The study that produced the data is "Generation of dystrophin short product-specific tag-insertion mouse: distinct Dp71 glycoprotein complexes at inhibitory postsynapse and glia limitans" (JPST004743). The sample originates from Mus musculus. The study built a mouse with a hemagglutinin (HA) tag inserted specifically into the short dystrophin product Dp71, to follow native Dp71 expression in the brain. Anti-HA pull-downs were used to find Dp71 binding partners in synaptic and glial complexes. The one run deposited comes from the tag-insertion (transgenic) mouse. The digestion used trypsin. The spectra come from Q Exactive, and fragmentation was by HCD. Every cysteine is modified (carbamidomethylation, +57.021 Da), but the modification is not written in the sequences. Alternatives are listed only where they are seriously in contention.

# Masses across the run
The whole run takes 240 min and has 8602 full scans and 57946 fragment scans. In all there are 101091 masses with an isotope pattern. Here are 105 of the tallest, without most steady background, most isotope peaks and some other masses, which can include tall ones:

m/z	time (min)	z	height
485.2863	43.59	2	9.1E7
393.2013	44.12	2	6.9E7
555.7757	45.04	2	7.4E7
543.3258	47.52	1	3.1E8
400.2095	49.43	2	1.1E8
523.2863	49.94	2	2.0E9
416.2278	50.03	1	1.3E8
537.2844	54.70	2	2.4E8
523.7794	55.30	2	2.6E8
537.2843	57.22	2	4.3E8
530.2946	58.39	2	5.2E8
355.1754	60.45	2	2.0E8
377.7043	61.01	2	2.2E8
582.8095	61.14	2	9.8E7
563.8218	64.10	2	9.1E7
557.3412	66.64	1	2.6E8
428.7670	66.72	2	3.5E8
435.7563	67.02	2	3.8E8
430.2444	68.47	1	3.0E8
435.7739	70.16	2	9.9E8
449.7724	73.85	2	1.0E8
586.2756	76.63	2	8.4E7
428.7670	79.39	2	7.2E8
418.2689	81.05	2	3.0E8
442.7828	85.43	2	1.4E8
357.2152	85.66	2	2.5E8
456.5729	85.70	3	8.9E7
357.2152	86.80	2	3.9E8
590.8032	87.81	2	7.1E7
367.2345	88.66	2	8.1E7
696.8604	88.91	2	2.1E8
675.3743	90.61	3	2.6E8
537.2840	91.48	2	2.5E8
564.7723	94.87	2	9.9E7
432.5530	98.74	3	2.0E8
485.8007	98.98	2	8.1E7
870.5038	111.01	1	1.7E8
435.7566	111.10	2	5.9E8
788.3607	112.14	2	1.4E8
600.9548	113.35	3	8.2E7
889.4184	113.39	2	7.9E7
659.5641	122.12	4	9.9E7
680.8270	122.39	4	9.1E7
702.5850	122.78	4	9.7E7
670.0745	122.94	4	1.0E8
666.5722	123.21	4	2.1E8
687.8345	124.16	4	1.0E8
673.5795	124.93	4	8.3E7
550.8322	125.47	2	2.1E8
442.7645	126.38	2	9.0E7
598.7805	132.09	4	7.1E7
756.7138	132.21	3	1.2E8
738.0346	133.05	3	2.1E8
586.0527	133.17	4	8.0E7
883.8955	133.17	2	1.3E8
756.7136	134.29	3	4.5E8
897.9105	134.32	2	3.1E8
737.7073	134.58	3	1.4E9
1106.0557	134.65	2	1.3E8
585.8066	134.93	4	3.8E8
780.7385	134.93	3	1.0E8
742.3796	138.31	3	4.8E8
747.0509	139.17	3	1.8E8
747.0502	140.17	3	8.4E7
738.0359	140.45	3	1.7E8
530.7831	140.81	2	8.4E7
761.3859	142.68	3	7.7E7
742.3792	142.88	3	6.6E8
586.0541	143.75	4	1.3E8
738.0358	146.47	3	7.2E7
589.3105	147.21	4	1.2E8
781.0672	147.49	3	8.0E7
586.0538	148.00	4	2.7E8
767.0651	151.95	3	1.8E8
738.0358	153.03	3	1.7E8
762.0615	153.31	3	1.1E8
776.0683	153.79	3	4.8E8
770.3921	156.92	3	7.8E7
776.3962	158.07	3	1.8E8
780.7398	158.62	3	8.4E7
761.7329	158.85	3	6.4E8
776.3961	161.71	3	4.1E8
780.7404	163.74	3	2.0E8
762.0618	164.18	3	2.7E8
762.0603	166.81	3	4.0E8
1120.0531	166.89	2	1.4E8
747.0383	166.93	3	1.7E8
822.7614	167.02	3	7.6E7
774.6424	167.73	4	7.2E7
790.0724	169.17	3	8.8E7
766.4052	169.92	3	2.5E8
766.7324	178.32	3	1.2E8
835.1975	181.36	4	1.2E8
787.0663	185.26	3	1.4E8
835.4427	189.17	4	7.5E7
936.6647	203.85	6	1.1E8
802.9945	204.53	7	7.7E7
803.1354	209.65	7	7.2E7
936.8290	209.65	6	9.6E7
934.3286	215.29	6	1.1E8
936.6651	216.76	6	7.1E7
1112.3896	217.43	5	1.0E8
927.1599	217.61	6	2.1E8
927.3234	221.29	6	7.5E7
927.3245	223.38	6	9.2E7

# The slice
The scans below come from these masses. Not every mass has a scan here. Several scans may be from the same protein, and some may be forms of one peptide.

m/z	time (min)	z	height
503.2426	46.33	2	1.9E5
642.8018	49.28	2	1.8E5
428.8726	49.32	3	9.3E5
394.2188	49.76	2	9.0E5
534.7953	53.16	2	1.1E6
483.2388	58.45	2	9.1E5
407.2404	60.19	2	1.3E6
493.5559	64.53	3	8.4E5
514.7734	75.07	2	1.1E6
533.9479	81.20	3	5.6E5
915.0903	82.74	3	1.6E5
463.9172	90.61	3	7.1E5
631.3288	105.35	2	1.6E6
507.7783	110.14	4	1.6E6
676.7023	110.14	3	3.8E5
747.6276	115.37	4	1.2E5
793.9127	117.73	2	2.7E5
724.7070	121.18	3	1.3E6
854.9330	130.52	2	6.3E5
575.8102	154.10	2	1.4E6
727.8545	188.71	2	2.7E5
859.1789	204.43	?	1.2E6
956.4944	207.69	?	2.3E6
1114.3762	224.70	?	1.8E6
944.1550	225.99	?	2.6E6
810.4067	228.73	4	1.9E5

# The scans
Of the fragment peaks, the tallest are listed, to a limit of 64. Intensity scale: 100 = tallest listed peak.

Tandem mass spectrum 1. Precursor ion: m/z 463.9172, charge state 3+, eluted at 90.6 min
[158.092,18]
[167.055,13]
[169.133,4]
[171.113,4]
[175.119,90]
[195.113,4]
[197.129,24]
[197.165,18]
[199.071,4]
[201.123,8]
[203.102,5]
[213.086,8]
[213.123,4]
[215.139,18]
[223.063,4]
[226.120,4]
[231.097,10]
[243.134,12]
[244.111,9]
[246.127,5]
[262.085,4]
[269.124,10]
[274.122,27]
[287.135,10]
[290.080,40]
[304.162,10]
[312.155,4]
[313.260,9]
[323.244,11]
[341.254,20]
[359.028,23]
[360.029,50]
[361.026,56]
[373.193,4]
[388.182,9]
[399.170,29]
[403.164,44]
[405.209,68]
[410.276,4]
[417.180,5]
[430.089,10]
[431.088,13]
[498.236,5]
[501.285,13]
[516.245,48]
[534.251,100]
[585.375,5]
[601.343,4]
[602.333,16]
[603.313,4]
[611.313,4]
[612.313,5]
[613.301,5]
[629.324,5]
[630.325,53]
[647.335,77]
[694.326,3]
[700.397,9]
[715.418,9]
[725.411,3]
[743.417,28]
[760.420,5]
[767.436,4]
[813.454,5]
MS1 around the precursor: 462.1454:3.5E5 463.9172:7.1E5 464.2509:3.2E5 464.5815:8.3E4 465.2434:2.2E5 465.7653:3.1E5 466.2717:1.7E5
Ion assignments:
mz,ion
175.119,y(1) +R
304.162,y(2) +E
405.209,y(3) +T
534.251,y(4) +E
647.335,y(5) +L
760.420,y(6) +L
341.254,b(3) +KVI
501.285,b(4) +C
630.325,b(5) +E
743.417,b(6) +L
158.092,y(1)-NH3
287.135,y(2)-NH3
388.182,y(3)-NH3
516.245,y(4)-H2O
629.324,y(5)-H2O
323.244,b(3)-H2O
612.313,b(5)-H2O
613.301,b(5)-NH3
313.260,a(3)
602.333,a(5)
715.418,a(6)
203.102,internal ET-CO
213.086,internal ET-H2O
215.139,internal EL-CO
231.097,internal ET
243.134,internal EL
246.127,internal IC-CO
262.085,internal CE-CO
274.122,internal IC
290.080,internal CE
373.193,internal VIC
403.164,internal ICE
Call: KVICELLETER
Confidence in the match: 99%
Other contenders: n/a
From: Rho guanine nucleotide exchange factor TIAM1 (Tiam1, Q60610)

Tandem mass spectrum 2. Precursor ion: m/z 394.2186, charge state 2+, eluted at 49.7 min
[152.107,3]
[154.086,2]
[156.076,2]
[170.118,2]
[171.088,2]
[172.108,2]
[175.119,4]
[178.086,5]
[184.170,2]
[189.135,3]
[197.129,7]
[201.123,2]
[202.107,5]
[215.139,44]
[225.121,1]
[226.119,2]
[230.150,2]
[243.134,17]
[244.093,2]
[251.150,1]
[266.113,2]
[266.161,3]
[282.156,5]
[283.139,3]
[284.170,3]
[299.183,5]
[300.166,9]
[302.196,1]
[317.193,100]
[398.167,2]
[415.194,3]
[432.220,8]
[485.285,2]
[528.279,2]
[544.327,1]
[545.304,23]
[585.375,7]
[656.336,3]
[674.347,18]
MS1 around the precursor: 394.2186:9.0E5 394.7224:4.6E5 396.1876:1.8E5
Ion assignments:
mz,ion
189.135,y(1) +R[Methyl]
317.193,y(3) +AG
432.220,y(4) +D
545.304,y(5) +L
674.347,y(6) +E
243.134,b(2) +LE
172.108,y(1)-NH3
299.183,y(3)-H2O
300.166,y(3)-NH3
415.194,y(4)-NH3
528.279,y(5)-NH3
656.336,y(6)-H2O
225.121,b(2)-H2O
215.139,a(2)
244.093,internal DAG
Call: LELDAGR[Methyl]
Confidence in the match: 90%
Other contenders: n/a
From: Neurexin-1 (Nrxn1, Q9CS84)

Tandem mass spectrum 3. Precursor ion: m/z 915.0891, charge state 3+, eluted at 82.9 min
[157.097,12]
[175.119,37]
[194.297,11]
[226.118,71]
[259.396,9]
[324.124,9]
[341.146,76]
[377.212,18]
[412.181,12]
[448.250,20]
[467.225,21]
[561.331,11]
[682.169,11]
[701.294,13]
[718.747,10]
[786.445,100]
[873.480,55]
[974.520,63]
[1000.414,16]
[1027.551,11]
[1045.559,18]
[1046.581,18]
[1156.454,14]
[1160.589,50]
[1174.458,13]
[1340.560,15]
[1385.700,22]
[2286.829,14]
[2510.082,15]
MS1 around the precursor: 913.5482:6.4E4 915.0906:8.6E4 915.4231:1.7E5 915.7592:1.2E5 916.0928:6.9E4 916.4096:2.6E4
Ion assignments:
mz,ion
175.119,y(1) +R
377.212,y(3) +TT
448.250,y(4) +A
561.331,y(5) +L
786.445,y(7) +PQ
873.480,y(8) +S
974.520,y(9) +T
1045.559,y(10) +A
1160.589,y(11) +D
1385.700,y(13) +PQ
467.225,b(4)
701.294,b(6) +M[Oxidation]S
1000.414,b(9) +PSD
1174.458,b(11) +SS
1027.551,y(10)-H2O
1156.454,b(11)-H2O
1340.560,b(13)-H2O
226.118,internal PQ
341.146,internal PQD
412.181,internal PQDA
Call: SLHEM[Oxidation]SPSDSSPSPQDATSPQLATTR
Confidence in the match: 99%
Other contenders: n/a
From: Rho guanine nucleotide exchange factor TIAM1 (Tiam1, Q60610)

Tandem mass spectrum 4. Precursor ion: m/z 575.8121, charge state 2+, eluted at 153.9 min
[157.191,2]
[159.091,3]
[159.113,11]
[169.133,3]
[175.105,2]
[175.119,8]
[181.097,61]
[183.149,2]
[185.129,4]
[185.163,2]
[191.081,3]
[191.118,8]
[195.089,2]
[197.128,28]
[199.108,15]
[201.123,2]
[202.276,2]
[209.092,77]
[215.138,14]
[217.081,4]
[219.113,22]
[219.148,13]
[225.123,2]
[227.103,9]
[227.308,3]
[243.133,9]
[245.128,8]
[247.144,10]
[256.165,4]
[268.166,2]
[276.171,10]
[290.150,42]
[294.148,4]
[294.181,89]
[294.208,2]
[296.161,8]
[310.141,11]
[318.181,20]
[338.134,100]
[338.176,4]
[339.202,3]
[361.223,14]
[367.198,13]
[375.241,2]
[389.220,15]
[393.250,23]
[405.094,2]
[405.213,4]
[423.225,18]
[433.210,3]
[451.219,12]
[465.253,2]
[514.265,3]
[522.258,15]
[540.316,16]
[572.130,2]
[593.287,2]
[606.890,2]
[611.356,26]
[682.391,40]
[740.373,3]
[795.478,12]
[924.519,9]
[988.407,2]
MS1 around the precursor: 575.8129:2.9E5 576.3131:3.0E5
Ion assignments:
mz,ion
294.181,y(2) +FK
393.250,y(3) +V
540.316,y(4) +F
611.356,y(5) +A
682.391,y(6) +A
795.478,y(7) +L
924.519,y(8) +E
227.103,b(2) +EP
276.171,y(2)-H2O
375.241,y(3)-H2O
209.092,b(2)-H2O
338.134,b(3)-H2O
451.219,b(4)-H2O
522.258,b(5)-H2O
593.287,b(6)-H2O
199.108,a(2)
185.129,internal LA
191.118,internal AF-CO
215.138,internal EL-CO
219.113,internal AF
219.148,internal FV-CO
225.123,internal EL-H2O
243.133,internal EL
247.144,internal FV
256.165,internal LAA
290.150,internal AAF
318.181,internal AFV
389.220,internal AAFV
465.253,internal AFVF
Call: EPELAAFVFK
Confidence in the match: 99%
Other contenders: n/a
From: Rho guanine nucleotide exchange factor TIAM1 (Tiam1, Q60610)

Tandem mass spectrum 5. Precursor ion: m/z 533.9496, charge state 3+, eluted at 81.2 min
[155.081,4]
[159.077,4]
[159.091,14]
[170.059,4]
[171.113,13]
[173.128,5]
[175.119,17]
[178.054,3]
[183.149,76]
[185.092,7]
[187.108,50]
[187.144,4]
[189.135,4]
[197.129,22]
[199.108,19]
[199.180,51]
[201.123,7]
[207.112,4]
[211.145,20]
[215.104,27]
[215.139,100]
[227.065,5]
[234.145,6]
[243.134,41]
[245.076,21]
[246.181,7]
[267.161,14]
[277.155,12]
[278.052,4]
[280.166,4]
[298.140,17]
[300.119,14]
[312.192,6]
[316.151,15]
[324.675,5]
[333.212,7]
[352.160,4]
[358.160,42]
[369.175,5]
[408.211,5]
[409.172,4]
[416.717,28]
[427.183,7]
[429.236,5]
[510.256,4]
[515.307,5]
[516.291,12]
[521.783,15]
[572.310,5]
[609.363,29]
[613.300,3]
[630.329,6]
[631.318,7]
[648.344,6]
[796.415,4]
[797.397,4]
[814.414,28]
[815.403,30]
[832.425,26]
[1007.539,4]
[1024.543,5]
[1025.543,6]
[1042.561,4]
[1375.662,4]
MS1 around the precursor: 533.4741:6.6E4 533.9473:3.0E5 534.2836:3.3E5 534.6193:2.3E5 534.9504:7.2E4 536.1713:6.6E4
Ion assignments:
mz,ion
175.119,y(1) +R
267.161,y(4)(2+) +STR[Methyl]
648.344,y(5) +D
324.675,y(5)(2+)
832.425,y(7) +PS
416.717,y(7)(2+)
1042.561,y(9) +PI
521.783,y(9)(2+)
572.310,y(10)(2+) +T
243.134,b(2) +IE
358.160,b(3) +D
515.307,y(4)-H2O
516.291,y(4)-NH3
630.329,y(5)-H2O
631.318,y(5)-NH3
814.414,y(7)-H2O
815.403,y(7)-NH3
1024.543,y(9)-H2O
1025.543,y(9)-NH3
215.139,a(2)
171.113,internal TP-CO
173.128,internal VT-CO
183.149,internal PI-CO
185.092,internal PS
187.108,internal DV-CO
199.108,internal TP
201.123,internal VT
211.145,internal PI
215.104,internal DV
227.065,internal ED-H2O
245.076,internal ED
298.140,internal DVT-H2O
300.119,internal PSD
312.192,internal TPI
316.151,internal DVT
510.256,internal PIPSD
Call: IEDVTPIPSDSTR[Methyl]R
Confidence in the match: 75%
Other contenders: IEDVTPIPSDSTRR[Methyl] (confidence 10%); other (confidence 15%)
From: Small ribosomal subunit protein uS11 (Rps14, P62264)

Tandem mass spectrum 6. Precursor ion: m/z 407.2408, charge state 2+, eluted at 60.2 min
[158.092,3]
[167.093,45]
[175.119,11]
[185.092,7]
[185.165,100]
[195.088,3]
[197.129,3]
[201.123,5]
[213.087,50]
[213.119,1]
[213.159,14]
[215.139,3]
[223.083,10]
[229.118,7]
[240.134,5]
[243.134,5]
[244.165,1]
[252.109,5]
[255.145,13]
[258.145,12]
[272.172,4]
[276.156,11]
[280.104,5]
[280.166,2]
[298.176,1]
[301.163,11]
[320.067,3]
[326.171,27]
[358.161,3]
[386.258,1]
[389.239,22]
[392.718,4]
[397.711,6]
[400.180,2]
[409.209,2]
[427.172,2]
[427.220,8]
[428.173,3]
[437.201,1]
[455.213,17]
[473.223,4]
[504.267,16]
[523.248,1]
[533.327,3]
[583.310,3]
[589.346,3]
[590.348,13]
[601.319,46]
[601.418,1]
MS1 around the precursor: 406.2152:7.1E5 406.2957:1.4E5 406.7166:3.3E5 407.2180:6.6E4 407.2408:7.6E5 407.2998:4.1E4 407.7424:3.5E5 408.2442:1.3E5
Ion assignments:
mz,ion
276.156,y(2) +EK
389.239,y(3) +L
504.267,y(4) +D
601.319,y(5) +P
301.163,y(5)(2+)
213.159,b(2) +LV
258.145,y(2)-H2O
583.310,y(5)-H2O
185.165,a(2)
185.092,internal PD-CO
197.129,internal VP
201.123,internal DL-CO
213.087,internal PD
215.139,internal LE-CO
229.118,internal DL
243.134,internal LE
326.171,internal PDL
358.161,internal DLE
455.213,internal PDLE
Call: LVPDLEK
Confidence in the match: 90%
Other contenders: n/a
From: Rho guanine nucleotide exchange factor TIAM1 (Tiam1, Q60610) (or a close relative)

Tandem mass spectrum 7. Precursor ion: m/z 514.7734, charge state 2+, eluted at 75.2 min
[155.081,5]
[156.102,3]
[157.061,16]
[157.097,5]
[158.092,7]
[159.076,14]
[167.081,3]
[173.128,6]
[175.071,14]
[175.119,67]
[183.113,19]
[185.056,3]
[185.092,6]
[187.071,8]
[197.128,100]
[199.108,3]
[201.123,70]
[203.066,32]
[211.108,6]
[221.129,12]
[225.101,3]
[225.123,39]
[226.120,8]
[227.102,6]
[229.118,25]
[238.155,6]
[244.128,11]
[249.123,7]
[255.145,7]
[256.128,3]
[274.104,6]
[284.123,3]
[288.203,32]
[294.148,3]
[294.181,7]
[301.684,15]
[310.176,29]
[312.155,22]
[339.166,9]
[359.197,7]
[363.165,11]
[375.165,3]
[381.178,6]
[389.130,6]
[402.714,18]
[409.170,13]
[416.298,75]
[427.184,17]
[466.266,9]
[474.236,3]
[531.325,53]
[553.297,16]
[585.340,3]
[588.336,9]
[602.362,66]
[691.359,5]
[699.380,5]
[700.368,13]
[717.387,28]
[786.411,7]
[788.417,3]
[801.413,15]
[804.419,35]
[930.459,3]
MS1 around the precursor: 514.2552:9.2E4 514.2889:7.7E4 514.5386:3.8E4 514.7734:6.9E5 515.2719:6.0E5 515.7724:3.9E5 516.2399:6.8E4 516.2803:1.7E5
Ion assignments:
mz,ion
175.119,y(1) +R
288.203,y(2) +L
416.298,y(3) +K
531.325,y(4) +D
602.362,y(5) +A
301.684,y(5)(2+)
717.387,y(6) +D
359.197,y(6)(2+)
804.419,y(7) +S
402.714,y(7)(2+)
225.123,b(2) +[Gln->pyro-Glu]-QL
312.155,b(3) +S
427.184,b(4) +D
158.092,y(1)-NH3
585.340,y(5)-NH3
699.380,y(6)-H2O
700.368,y(6)-NH3
786.411,y(7)-H2O
294.148,b(3)-H2O
409.170,b(4)-H2O
197.128,a(2)
159.076,internal DA-CO
173.128,internal LS-CO
175.071,internal SD-CO
183.113,internal LS-H2O
185.056,internal SD-H2O
187.071,internal DA
201.123,internal LS
203.066,internal SD
244.128,internal DK
274.104,internal SDA
389.130,internal SDAD
Call: [Gln->pyro-Glu]-QLSDADKLR
Confidence in the match: 99%
Other contenders: n/a
From: Rho guanine nucleotide exchange factor TIAM1 (Tiam1, Q60610)
Likely interfering peptide: VETFSGVYK, 2+, precursor 515.27. Ions: b(2) 229.118, y(2) 310.176, y(4) 466.266, y(5) 553.297, y(7) 801.413, y(8) 930.459

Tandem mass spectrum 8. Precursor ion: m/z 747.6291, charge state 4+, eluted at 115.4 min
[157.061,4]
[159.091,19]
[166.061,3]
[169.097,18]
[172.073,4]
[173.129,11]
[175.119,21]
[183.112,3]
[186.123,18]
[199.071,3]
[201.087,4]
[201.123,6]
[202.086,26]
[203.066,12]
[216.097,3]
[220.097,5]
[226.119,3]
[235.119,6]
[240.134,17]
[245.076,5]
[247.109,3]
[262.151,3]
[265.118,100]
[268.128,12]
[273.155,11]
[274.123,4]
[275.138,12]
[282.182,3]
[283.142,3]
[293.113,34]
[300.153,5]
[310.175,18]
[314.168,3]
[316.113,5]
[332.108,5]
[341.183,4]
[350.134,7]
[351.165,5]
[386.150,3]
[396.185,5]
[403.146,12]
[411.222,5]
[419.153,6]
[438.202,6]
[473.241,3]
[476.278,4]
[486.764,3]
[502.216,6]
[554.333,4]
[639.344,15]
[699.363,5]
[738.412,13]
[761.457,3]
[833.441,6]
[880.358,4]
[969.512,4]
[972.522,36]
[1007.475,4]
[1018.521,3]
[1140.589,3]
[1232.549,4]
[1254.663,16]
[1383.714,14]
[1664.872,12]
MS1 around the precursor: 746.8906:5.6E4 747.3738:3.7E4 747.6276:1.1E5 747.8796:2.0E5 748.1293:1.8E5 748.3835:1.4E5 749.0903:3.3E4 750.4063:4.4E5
Ion assignments:
mz,ion
175.119,y(1) +R
262.151,y(2) +S
476.278,y(4) +TI
639.344,y(5) +Y
738.412,y(6) +V
972.522,y(8) +PH
486.764,y(8)(2+)
1254.663,y(11) +GPQ
1383.714,y(12) +E
1664.872,y(15) +PAI
293.113,b(2) +YE
350.134,b(3) +G
419.153,b(4)-H2O
265.118,a(2)
169.097,internal PA
173.129,internal SI-CO
183.112,internal SI-H2O
186.123,internal GK
201.087,internal EA
201.123,internal SI
203.066,internal SD
226.119,internal PQ
235.119,internal PH
245.076,internal DE
273.155,internal SGK
282.182,internal PAI
300.153,internal EAV
314.168,internal AIE
316.113,internal DEA
332.108,internal SDE
403.146,internal SDEA
411.222,internal PAIE
Call: YEGSISDEAVSGKPAIEGPQPHVYTISR
Confidence in the match: 90%
Other contenders: n/a
From: NMDA receptor synaptonuclear signaling and neuronal migration factor (Nsmf, Q99NF2)

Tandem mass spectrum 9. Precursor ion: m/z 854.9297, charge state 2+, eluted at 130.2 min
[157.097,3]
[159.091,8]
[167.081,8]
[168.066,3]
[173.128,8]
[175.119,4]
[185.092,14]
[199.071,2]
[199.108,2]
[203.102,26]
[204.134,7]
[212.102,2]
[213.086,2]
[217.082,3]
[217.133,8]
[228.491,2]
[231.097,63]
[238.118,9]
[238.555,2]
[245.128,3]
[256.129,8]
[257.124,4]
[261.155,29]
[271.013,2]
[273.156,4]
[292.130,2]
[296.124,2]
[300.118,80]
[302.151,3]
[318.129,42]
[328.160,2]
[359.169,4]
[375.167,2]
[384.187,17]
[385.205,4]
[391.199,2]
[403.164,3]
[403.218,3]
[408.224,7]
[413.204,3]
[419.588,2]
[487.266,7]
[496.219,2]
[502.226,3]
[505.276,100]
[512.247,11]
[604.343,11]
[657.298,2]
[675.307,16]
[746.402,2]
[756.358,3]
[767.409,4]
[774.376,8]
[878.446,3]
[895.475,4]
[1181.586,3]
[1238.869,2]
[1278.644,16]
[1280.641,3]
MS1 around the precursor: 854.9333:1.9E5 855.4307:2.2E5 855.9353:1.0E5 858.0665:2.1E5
Ion assignments:
mz,ion
204.134,y(2) +GK
261.155,y(3) +G
408.224,y(4) +F
505.276,y(5) +P
604.343,y(6) +V
767.409,y(7) +Y
1181.586,y(11)
1278.644,y(12) +P
231.097,b(2) +TE
318.129,b(3) +S
391.199,y(4)-NH3
878.446,y(8)-NH3
213.086,b(2)-H2O
300.118,b(3)-H2O
413.204,b(4)-H2O
203.102,a(2)
157.097,internal PS-CO
167.081,internal PS-H2O
185.092,internal PS
199.071,internal ES-H2O
217.082,internal ES
217.133,internal PF-CO
238.118,internal PSA-H2O
245.128,internal PF
256.129,internal PSA
257.124,internal QQ
292.130,internal QY
302.151,internal PFG
328.160,internal AQQ
359.169,internal PFGG
384.187,internal PSAQ
385.205,internal SLPS
512.247,internal PSAQQ
675.307,internal PSAQQY
Call: TESLPSAQQYVPFGGK
Confidence in the match: 99%
Other contenders: n/a
From: Rho guanine nucleotide exchange factor TIAM1 (Tiam1, Q60610)

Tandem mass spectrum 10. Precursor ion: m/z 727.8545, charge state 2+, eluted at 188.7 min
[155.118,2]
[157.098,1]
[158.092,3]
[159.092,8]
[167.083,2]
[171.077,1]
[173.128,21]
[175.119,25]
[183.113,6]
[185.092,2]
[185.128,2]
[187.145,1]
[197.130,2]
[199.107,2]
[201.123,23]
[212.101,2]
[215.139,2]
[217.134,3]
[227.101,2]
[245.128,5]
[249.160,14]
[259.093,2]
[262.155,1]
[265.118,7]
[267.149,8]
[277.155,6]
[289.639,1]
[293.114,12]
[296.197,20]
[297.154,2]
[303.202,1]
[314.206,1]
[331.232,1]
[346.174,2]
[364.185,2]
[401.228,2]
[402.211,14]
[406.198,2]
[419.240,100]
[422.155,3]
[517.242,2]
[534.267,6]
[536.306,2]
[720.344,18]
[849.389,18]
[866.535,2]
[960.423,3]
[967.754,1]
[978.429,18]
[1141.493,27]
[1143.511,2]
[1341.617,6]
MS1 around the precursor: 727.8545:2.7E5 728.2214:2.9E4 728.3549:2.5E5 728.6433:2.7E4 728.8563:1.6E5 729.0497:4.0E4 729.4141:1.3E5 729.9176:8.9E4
Ion assignments:
mz,ion
175.119,y(1) +R
419.240,y(3) +PF
534.267,y(4) +D
720.344,y(5) +W
849.389,y(6) +E
978.429,y(7) +E
1141.493,y(8) +Y
1341.617,y(10) +SI
201.123,b(2) +LS
314.206,b(3) +I
158.092,y(1)-NH3
401.228,y(3)-H2O
402.211,y(3)-NH3
517.242,y(4)-NH3
960.423,y(7)-H2O
183.113,b(2)-H2O
296.197,b(3)-H2O
173.128,a(2)
217.134,internal PF-CO
245.128,internal PF
249.160,internal IY-CO
259.093,internal EE
265.118,internal YE-CO
277.155,internal IY
293.114,internal YE
346.174,internal SIY-H2O
364.185,internal SIY
406.198,internal IYE
422.155,internal YEE
159.092,Imm-W
Call: LSIYEEWDPFR
Confidence in the match: 99%
Other contenders: n/a
From: Rho guanine nucleotide exchange factor TIAM1 (Tiam1, Q60610)

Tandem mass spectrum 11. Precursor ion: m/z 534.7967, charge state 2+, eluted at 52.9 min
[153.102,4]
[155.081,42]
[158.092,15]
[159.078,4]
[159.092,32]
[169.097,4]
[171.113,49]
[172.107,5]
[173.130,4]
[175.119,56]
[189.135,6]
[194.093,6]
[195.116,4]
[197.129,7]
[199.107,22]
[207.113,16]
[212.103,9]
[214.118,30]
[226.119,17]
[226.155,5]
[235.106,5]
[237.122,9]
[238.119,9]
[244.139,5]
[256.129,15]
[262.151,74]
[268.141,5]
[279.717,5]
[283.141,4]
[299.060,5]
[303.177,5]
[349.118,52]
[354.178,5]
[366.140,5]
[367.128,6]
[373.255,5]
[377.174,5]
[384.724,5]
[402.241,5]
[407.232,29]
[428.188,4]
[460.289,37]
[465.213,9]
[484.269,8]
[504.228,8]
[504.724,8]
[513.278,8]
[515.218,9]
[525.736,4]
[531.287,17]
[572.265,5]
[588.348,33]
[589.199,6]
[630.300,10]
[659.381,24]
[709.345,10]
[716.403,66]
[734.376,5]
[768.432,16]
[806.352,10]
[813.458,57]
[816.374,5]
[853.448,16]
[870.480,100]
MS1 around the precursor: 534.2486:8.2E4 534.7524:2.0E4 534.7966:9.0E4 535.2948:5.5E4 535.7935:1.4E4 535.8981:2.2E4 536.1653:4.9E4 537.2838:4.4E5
Ion assignments:
mz,ion
189.135,y(1) +R[Methyl]
373.255,y(3) +AL
460.289,y(4) +S
588.348,y(5) +Q
659.381,y(6) +A
716.403,y(7) +G
813.458,y(8) +P
407.232,y(8)(2+)
870.480,y(9) +G
484.269,y(10)(2+) +P
199.107,b(2) +TP
256.129,b(3) +G
172.107,y(1)-NH3
853.448,y(9)-NH3
238.119,b(3)-H2O
171.113,a(2)
155.081,internal PG
159.078,internal SA
212.103,internal GPG
226.119,internal PGA
283.141,internal GPGA
354.178,internal PGAQ
Call: TPGPGAQSALR[Methyl]
Confidence in the match: 85%
Other contenders: other (confidence 15%)
From: Small ribosomal subunit protein uS11 (Rps14, P62264)

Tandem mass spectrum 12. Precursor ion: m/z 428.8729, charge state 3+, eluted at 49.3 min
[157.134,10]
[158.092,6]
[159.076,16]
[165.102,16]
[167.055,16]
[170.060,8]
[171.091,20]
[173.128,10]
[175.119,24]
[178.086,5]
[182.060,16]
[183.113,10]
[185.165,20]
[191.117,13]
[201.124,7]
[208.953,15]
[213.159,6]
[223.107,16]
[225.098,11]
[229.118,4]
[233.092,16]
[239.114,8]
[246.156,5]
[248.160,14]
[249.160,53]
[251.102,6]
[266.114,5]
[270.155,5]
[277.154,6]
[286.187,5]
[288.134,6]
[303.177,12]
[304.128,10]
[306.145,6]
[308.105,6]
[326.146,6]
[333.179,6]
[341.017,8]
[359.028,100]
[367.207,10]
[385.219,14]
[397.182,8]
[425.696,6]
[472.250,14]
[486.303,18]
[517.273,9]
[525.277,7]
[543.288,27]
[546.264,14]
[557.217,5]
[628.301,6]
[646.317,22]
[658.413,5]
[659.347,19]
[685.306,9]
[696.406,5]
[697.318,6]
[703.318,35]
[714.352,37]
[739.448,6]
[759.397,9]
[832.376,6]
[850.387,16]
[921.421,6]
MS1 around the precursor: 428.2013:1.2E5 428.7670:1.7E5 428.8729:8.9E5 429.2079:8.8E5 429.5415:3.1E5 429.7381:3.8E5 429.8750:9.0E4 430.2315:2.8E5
Ion assignments:
mz,ion
248.160,y(2) +TK
385.219,y(3) +H
472.250,y(4) +S
543.288,y(5) +A
703.318,y(6) +C
850.387,y(7) +F
425.696,y(7)(2+)
921.421,y(8) +A
277.154,b(2) +LY
367.207,y(3)-H2O
525.277,y(5)-H2O
685.306,y(6)-H2O
832.376,y(7)-H2O
249.160,a(2)
288.134,internal SAF-H2O
306.145,internal SAF
326.146,internal SHT
397.182,internal ASHT
Call: LYSAFCASHTK
Confidence in the match: 99%
Other contenders: n/a
From: Rho guanine nucleotide exchange factor TIAM1 (Tiam1, Q60610)

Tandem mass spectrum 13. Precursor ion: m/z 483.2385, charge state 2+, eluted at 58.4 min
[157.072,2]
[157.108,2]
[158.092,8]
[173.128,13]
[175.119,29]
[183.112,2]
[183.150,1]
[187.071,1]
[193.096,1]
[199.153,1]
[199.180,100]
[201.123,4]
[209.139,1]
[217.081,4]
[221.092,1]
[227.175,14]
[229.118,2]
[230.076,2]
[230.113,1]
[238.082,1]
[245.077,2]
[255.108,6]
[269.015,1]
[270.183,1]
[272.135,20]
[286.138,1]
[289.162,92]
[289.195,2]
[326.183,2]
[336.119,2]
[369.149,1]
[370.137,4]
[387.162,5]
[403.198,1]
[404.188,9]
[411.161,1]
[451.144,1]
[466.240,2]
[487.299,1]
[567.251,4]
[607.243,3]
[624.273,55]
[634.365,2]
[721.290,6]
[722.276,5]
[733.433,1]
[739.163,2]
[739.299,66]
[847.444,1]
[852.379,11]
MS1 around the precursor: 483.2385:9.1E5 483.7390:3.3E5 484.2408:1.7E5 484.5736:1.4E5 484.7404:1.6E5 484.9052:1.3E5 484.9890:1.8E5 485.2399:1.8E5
Ion assignments:
mz,ion
175.119,y(1) +R
289.162,y(2) +N
404.188,y(3) +D
567.251,y(4) +Y
624.273,y(5) +G
739.299,y(6) +D
852.379,y(7) +L
227.175,b(2) +LL
157.108,y(1)-H2O
158.092,y(1)-NH3
272.135,y(2)-NH3
387.162,y(3)-NH3
607.243,y(5)-NH3
721.290,y(6)-H2O
722.276,y(6)-NH3
199.180,a(2)
193.096,internal GY-CO
201.123,internal LD-CO
221.092,internal GY
229.118,internal LD
230.076,internal DN
286.138,internal LDG
336.119,internal DGY
451.144,internal DGYD
Call: LLDGYDNR
Confidence in the match: 99%
Other contenders: n/a
From: Gamma-aminobutyric acid receptor subunit alpha-1 (Gabra1, P62812) (or a close relative)

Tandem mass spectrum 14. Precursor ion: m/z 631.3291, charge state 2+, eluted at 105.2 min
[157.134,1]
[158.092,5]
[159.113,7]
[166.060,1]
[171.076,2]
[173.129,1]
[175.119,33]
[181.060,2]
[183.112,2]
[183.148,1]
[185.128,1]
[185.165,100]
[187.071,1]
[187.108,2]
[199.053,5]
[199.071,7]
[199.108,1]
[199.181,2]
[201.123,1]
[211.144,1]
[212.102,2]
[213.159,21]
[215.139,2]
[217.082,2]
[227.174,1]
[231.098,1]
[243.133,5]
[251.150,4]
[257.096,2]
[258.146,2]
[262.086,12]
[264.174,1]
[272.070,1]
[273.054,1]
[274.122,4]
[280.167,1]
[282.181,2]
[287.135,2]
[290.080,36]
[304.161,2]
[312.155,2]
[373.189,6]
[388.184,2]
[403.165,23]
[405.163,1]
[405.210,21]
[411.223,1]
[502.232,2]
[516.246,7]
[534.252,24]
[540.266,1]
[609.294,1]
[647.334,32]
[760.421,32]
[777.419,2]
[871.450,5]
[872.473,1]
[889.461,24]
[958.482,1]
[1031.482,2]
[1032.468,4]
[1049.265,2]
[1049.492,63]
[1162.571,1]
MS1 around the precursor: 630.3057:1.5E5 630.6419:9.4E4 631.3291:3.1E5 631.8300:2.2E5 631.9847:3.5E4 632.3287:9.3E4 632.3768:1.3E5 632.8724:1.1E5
Compared with scan 1, this peptide measures about 128.09 Da lighter. The peaks in common include scan 1's y(1), y(2), y(3), y(4), y(5) and y(6). Shifted by that mass: scan 1's b(4) to 373.189 (b(3) here), b(5) to 502.232 (b(4) here).
Ion assignments:
mz,ion
175.119,y(1) +R
304.161,y(2) +E
405.210,y(3) +T
534.252,y(4) +E
647.334,y(5) +L
760.421,y(6) +L
889.461,y(7) +E
1049.492,y(8) +C
1162.571,y(9) +I
213.159,b(2) +VI
373.189,b(3) +C
502.232,b(4) +E
958.482,b(8)
158.092,y(1)-NH3
287.135,y(2)-NH3
388.184,y(3)-NH3
516.246,y(4)-H2O
871.450,y(7)-H2O
1031.482,y(8)-H2O
1032.468,y(8)-NH3
185.165,a(2)
199.181,internal LL-CO
215.139,internal EL-CO
227.174,internal LL
231.098,internal ET
243.133,internal EL
262.086,internal CE-CO
272.070,internal CE-H2O
274.122,internal IC
290.080,internal CE
403.165,internal ICE
Call: VICELLETER
Confidence in the match: 99%
Other contenders: n/a
From: Rho guanine nucleotide exchange factor TIAM1 (Tiam1, Q60610)

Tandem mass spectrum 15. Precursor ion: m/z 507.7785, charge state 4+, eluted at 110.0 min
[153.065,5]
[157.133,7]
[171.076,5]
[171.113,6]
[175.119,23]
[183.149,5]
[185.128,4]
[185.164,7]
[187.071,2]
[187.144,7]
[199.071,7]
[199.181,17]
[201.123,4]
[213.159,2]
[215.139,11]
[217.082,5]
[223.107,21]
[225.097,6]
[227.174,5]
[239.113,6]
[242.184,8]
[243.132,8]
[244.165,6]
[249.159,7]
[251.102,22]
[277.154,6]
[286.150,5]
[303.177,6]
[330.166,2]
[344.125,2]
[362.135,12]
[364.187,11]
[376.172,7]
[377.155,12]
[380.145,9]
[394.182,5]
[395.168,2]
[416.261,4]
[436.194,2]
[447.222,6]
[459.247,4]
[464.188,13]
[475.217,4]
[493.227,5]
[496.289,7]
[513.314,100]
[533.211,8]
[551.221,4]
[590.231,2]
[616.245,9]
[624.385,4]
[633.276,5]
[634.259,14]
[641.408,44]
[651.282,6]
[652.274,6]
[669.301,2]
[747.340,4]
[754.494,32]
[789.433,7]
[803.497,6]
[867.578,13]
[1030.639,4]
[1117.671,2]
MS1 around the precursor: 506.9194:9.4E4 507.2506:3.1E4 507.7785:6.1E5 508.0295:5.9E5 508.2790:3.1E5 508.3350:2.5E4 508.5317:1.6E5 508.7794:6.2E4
Ion assignments:
mz,ion
175.119,y(1) +R
303.177,y(2) +Q
416.261,y(3) +I
513.314,y(4) +P
641.408,y(5) +K
754.494,y(6) +I
867.578,y(7) +L
1030.639,y(8) +Y
1117.671,y(9) +S
394.182,b(3) +QQH
669.301,b(6) +SST
286.150,y(2)-NH3
496.289,y(4)-NH3
624.385,y(5)-NH3
239.113,b(2)-H2O
376.172,b(3)-H2O
377.155,b(3)-NH3
464.188,b(4)-NH3
551.221,b(5)-NH3
651.282,b(6)-H2O
652.274,b(6)-NH3
187.144,internal TL-CO
199.071,internal ES-H2O
199.181,internal LI-CO
215.139,internal TL
217.082,internal ES
223.107,internal SY-CO
225.097,internal HS
227.174,internal LI
242.184,internal IK
243.132,internal LE
249.159,internal YL-CO
251.102,internal SY
277.154,internal YL
330.166,internal LES
362.135,internal ESY-H2O
364.187,internal SYL
380.145,internal ESY
493.227,internal LESY
Call: QQHSSTLESYLIKPIQR
Confidence in the match: 99%
Other contenders: n/a
From: Rho guanine nucleotide exchange factor TIAM1 (Tiam1, Q60610)

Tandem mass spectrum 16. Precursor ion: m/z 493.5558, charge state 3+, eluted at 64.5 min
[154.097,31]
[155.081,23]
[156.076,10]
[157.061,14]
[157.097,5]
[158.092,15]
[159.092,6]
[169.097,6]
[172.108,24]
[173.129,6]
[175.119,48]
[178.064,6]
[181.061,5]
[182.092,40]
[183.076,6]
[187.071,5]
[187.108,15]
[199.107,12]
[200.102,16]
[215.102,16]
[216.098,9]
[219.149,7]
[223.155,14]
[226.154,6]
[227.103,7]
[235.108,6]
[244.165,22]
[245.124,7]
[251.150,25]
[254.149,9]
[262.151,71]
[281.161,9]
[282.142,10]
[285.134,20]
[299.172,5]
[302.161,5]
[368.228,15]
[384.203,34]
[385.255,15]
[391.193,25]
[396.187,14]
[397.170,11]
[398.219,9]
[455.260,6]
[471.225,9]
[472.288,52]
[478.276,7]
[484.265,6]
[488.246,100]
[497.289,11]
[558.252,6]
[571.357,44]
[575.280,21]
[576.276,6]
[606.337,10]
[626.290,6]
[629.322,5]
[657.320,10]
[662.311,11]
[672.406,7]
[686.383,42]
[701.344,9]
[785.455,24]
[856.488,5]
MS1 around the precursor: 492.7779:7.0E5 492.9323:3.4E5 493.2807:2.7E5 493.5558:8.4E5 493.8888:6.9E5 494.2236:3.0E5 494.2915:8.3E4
Ion assignments:
mz,ion
175.119,y(1) +R
262.151,y(2) +S
391.193,y(3) +E
488.246,y(4) +P
575.280,y(5) +S
662.311,y(6) +S
384.203,b(3) +VFH
497.289,b(4) +L
657.320,b(5) +C
158.092,y(1)-NH3
245.124,y(2)-NH3
471.225,y(4)-NH3
558.252,y(5)-NH3
219.149,a(2)
629.322,a(5)
398.219,internal FHL
Call: VFHLCCSSPESR
Confidence in the match: 99%
Other contenders: n/a
From: Rho guanine nucleotide exchange factor TIAM1 (Tiam1, Q60610)

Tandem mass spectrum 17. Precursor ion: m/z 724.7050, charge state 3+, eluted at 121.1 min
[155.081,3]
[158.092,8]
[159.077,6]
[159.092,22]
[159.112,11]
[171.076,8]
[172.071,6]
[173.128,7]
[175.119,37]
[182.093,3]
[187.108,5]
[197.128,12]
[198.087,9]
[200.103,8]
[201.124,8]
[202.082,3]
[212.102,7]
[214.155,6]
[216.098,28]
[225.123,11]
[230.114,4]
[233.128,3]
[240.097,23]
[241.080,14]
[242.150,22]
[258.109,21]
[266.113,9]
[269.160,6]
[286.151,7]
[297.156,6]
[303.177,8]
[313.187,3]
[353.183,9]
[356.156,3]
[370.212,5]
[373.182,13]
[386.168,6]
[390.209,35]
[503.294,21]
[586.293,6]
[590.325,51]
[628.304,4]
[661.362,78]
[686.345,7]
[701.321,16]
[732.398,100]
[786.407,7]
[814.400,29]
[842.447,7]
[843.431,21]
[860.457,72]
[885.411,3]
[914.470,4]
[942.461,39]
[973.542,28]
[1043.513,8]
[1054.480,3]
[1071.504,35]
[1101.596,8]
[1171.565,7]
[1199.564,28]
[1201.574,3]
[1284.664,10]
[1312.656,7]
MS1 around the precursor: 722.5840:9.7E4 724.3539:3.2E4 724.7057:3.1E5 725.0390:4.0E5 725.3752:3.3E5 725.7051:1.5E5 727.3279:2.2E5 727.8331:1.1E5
Ion assignments:
mz,ion
175.119,y(1) +R
303.177,y(2) +Q
390.209,y(3) +S
503.294,y(4) +I
590.325,y(5) +S
661.362,y(6) +A
732.398,y(7) +A
860.457,y(8) +Q
973.542,y(9) +L
1101.596,y(10) +Q
216.098,b(3) +GAS
586.293,b(6) +VDR
701.321,b(7) +D
814.400,b(8) +L
942.461,b(9) +Q
1071.504,b(10) +E
1199.564,b(11) +Q
1312.656,b(12) +L
158.092,y(1)-NH3
286.151,y(2)-NH3
373.182,y(3)-NH3
842.447,y(8)-H2O
843.431,y(8)-NH3
198.087,b(3)-H2O
297.156,b(4)-H2O
1054.480,b(10)-NH3
786.407,a(8)
914.470,a(9)
1043.513,a(10)
1171.565,a(11)
159.077,internal AS
159.112,internal SV-CO
173.128,internal SI-CO
187.108,internal SV
200.103,internal QA
201.124,internal SI
212.102,internal AAS-H2O
214.155,internal LQ-CO
230.114,internal AAS
240.097,internal QE-H2O
242.150,internal LQ
258.109,internal QE
313.187,internal LQA
386.168,internal QEQ
Call: GASVDRDLQEQLQAASISQR
Confidence in the match: 99%
Other contenders: n/a
From: Rho guanine nucleotide exchange factor TIAM1 (Tiam1, Q60610)

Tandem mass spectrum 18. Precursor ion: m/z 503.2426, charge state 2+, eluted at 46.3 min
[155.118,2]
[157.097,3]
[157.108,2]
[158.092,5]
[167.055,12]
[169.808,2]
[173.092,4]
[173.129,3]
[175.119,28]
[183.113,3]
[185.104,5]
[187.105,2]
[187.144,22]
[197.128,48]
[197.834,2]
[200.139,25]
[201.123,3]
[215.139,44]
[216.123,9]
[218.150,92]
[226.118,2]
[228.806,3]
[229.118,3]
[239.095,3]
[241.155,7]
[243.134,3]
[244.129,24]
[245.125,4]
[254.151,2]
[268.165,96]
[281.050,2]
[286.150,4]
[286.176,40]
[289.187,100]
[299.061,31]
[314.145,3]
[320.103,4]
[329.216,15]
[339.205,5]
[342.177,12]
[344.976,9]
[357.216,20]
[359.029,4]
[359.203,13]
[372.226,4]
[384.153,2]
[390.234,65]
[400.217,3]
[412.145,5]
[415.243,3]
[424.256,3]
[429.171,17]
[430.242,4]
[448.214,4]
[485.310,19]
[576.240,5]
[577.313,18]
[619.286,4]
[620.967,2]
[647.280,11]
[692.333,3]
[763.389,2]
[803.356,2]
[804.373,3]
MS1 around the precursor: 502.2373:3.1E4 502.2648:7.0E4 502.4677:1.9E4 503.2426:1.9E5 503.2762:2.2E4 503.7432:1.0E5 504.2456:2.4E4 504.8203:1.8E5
Ion assignments:
mz,ion
175.119,y(1) +R
359.203,y(3) +PS
430.242,y(4) +A
577.313,y(5) +F
692.333,y(6) +D
185.104,b(1) +[Formyl]-R
314.145,b(2) +E
429.171,b(3) +D
576.240,b(4) +F
647.280,b(5) +A
158.092,y(1)-NH3
245.125,y(2)-NH3
342.177,y(3)-NH3
803.356,y(7)-H2O
412.145,b(3)-NH3
157.108,a(1)
286.150,a(2)
619.286,a(5)
Call: [Formyl]-REDFAPSR
Confidence in the match: 65%
Other contenders: other (confidence 35%)
From: Rho guanine nucleotide exchange factor TIAM1 (Tiam1, Q60610), if the peptide is right

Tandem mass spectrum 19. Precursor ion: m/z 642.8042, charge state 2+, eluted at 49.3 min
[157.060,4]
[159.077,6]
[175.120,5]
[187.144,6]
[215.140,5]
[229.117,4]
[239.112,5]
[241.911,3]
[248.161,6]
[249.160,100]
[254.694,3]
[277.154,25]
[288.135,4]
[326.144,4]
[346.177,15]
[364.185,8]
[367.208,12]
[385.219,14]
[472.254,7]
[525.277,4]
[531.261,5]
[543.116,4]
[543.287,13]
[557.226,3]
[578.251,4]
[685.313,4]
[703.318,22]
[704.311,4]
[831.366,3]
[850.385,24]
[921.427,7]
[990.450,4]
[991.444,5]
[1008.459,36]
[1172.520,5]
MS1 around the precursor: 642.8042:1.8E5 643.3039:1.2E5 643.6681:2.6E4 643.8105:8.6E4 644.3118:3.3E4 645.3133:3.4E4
The same neutral mass as scan 12, at another charge and at about the same time. The peaks in common include that scan's b(2), y(2), y(3), y(4), y(5), y(6), y(7) and y(8).
Ion assignments:
mz,ion
248.161,y(2) +TK
385.219,y(3) +H
472.254,y(4) +S
543.287,y(5) +A
703.318,y(6) +C
850.385,y(7) +F
921.427,y(8) +A
1008.459,y(9) +S
277.154,b(2) +LY
364.185,b(3) +S
367.208,y(3)-H2O
525.277,y(5)-H2O
685.313,y(6)-H2O
990.450,y(9)-H2O
346.177,b(3)-H2O
249.160,a(2)
159.077,internal SA
239.112,internal HT
326.144,internal SHT
Call: LYSAFCASHTK
Confidence in the match: 99%
Other contenders: n/a
From: Rho guanine nucleotide exchange factor TIAM1 (Tiam1, Q60610)

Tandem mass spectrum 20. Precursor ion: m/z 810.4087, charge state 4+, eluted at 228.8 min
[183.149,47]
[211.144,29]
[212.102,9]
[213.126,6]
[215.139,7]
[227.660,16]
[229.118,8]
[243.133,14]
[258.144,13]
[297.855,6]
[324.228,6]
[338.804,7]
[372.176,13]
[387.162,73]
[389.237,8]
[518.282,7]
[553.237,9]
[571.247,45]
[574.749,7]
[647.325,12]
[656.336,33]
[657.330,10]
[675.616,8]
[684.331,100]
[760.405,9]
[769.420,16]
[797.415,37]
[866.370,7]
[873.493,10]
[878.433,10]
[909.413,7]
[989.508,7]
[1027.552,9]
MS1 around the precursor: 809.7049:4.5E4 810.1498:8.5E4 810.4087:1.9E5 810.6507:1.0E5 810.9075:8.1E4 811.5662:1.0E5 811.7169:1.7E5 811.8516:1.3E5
Ion assignments:
mz,ion
389.237,y(3) +IEK
518.282,y(4) +E
647.325,y(5) +E
760.405,y(6) +L
873.493,y(7) +I
387.162,b(3) +RDD
571.247,b(5) +PS
684.331,b(6) +I
797.415,b(7) +I
258.144,y(2)-H2O
553.237,b(5)-H2O
656.336,a(6)
769.420,a(7)
183.149,internal IP-CO
211.144,internal IP
215.139,internal LE-CO
229.118,internal DI
243.133,internal LE
324.228,internal IIP
372.176,internal LEE
Call: RDDPSIIPILYDHEHATFEDILEEIEK as its M+1 isotope
Confidence in the match: 90%
Other contenders: n/a
From: NMDA receptor synaptonuclear signaling and neuronal migration factor (Nsmf, Q99NF2)

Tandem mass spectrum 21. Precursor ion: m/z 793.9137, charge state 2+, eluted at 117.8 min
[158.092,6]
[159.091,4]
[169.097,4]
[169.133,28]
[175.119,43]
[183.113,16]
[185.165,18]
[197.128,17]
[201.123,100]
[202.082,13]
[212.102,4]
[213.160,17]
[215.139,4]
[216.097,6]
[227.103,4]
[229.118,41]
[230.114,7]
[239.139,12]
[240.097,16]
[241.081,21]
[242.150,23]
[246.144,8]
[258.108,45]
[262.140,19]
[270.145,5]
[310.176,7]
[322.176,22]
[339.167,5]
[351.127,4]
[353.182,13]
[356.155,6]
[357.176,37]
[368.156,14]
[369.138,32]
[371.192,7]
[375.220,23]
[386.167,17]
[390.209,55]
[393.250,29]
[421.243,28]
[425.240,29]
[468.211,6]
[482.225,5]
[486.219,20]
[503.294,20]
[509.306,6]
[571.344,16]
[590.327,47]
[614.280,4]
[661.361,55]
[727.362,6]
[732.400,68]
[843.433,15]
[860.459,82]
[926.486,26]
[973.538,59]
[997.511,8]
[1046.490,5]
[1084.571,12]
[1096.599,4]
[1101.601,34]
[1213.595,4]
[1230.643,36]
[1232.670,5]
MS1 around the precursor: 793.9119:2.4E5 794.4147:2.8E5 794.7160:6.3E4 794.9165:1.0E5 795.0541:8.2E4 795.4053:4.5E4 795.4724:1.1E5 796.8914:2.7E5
Relative to scan 17, the neutral mass is about 585.28 Da lighter. Shared peaks include scan 17's y(3), y(4), y(5), y(6), y(7), y(8), y(9) and y(10). Shifted by that mass: scan 17's b(8) to 229.118 (b(2) here), b(9) to 357.176 (b(3) here), b(10) to 486.219 (b(4) here), b(11) to 614.280 (b(5) here), b(12) to 727.362 (b(6) here).
Ion assignments:
mz,ion
175.119,y(1) +R
390.209,y(3) +SQ
503.294,y(4) +I
590.327,y(5) +S
661.361,y(6) +A
732.400,y(7) +A
860.459,y(8) +Q
973.538,y(9) +L
1101.601,y(10) +Q
1230.643,y(11) +E
229.118,b(2) +DL
357.176,b(3) +Q
486.219,b(4) +E
614.280,b(5) +Q
727.362,b(6) +L
158.092,y(1)-NH3
843.433,y(8)-NH3
1084.571,y(10)-NH3
339.167,b(3)-H2O
468.211,b(4)-H2O
201.123,a(2)
212.102,internal AAS-H2O
216.097,internal SQ
230.114,internal AAS
240.097,internal QE-H2O
242.150,internal LQ
258.108,internal QE
353.182,internal LQE-H2O
368.156,internal QEQ-H2O
371.192,internal LQE
386.167,internal QEQ
Call: DLQEQLQAASISQR
Confidence in the match: 99%
Other contenders: n/a
From: Rho guanine nucleotide exchange factor TIAM1 (Tiam1, Q60610)

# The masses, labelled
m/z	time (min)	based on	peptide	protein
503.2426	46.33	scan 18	[Formyl]-REDFAPSR (uncertain)	Tiam1, if the peptide is right
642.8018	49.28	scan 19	LYSAFCASHTK	Tiam1
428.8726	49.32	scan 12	LYSAFCASHTK	Tiam1
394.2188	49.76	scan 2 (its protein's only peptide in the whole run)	LELDAGR[Methyl]	Nrxn1 (rests on one peptide)
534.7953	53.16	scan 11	TPGPGAQSALR[Methyl]	Rps14
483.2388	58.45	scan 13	LLDGYDNR	Gabra1 (or a close relative)
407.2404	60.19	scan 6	LVPDLEK	Tiam1 (or a close relative)
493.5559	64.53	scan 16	VFHLCCSSPESR	Tiam1
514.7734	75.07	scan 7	[Gln->pyro-Glu]-QLSDADKLR	Tiam1
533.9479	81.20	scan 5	IEDVTPIPSDSTR[Methyl]R (site uncertain)	Rps14
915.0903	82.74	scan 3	SLHEM[Oxidation]SPSDSSPSPQDATSPQLATTR	Tiam1
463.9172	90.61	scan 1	KVICELLETER	Tiam1
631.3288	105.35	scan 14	VICELLETER	Tiam1
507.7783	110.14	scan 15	QQHSSTLESYLIKPIQR	Tiam1
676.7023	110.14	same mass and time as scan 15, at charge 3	QQHSSTLESYLIKPIQR	Tiam1
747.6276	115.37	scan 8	YEGSISDEAVSGKPAIEGPQPHVYTISR	Nsmf
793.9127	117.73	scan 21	DLQEQLQAASISQR	Tiam1
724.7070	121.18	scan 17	GASVDRDLQEQLQAASISQR	Tiam1
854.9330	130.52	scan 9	TESLPSAQQYVPFGGK	Tiam1
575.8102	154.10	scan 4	EPELAAFVFK	Tiam1
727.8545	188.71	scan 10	LSIYEEWDPFR	Tiam1
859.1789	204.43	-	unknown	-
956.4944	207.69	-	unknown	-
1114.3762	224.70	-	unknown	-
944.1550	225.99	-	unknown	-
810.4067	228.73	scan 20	RDDPSIIPILYDHEHATFEDILEEIEK as its M+1 isotope	Nsmf

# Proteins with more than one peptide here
- Scans 1, 3, 4, 6, 7, 9, 10, 12, 14, 15, 16, 17, 19 and 21: 13 peptides of Rho guanine nucleotide exchange factor TIAM1 (Tiam1, Q60610). These scans cover residues 1008-1053, 1108-1114, 1141-1151, 1176-1192, 1288-1297, 1320-1330, 1372-1383, 1405-1420 and 1517-1536 of its 1591 residues. 1 of the peptides could also come from a close relative. Scan 18 may belong here too.
- Scans 5 and 11: 2 peptides of Small ribosomal subunit protein uS11 (Rps14, P62264). These scans cover residues 107-117 and 129-142 of its 151 residues.
- Scans 8 and 20: 2 peptides of NMDA receptor synaptonuclear signaling and neuronal migration factor (Nsmf, Q99NF2). These scans cover residues 79-106 and 369-395 of its 532 residues.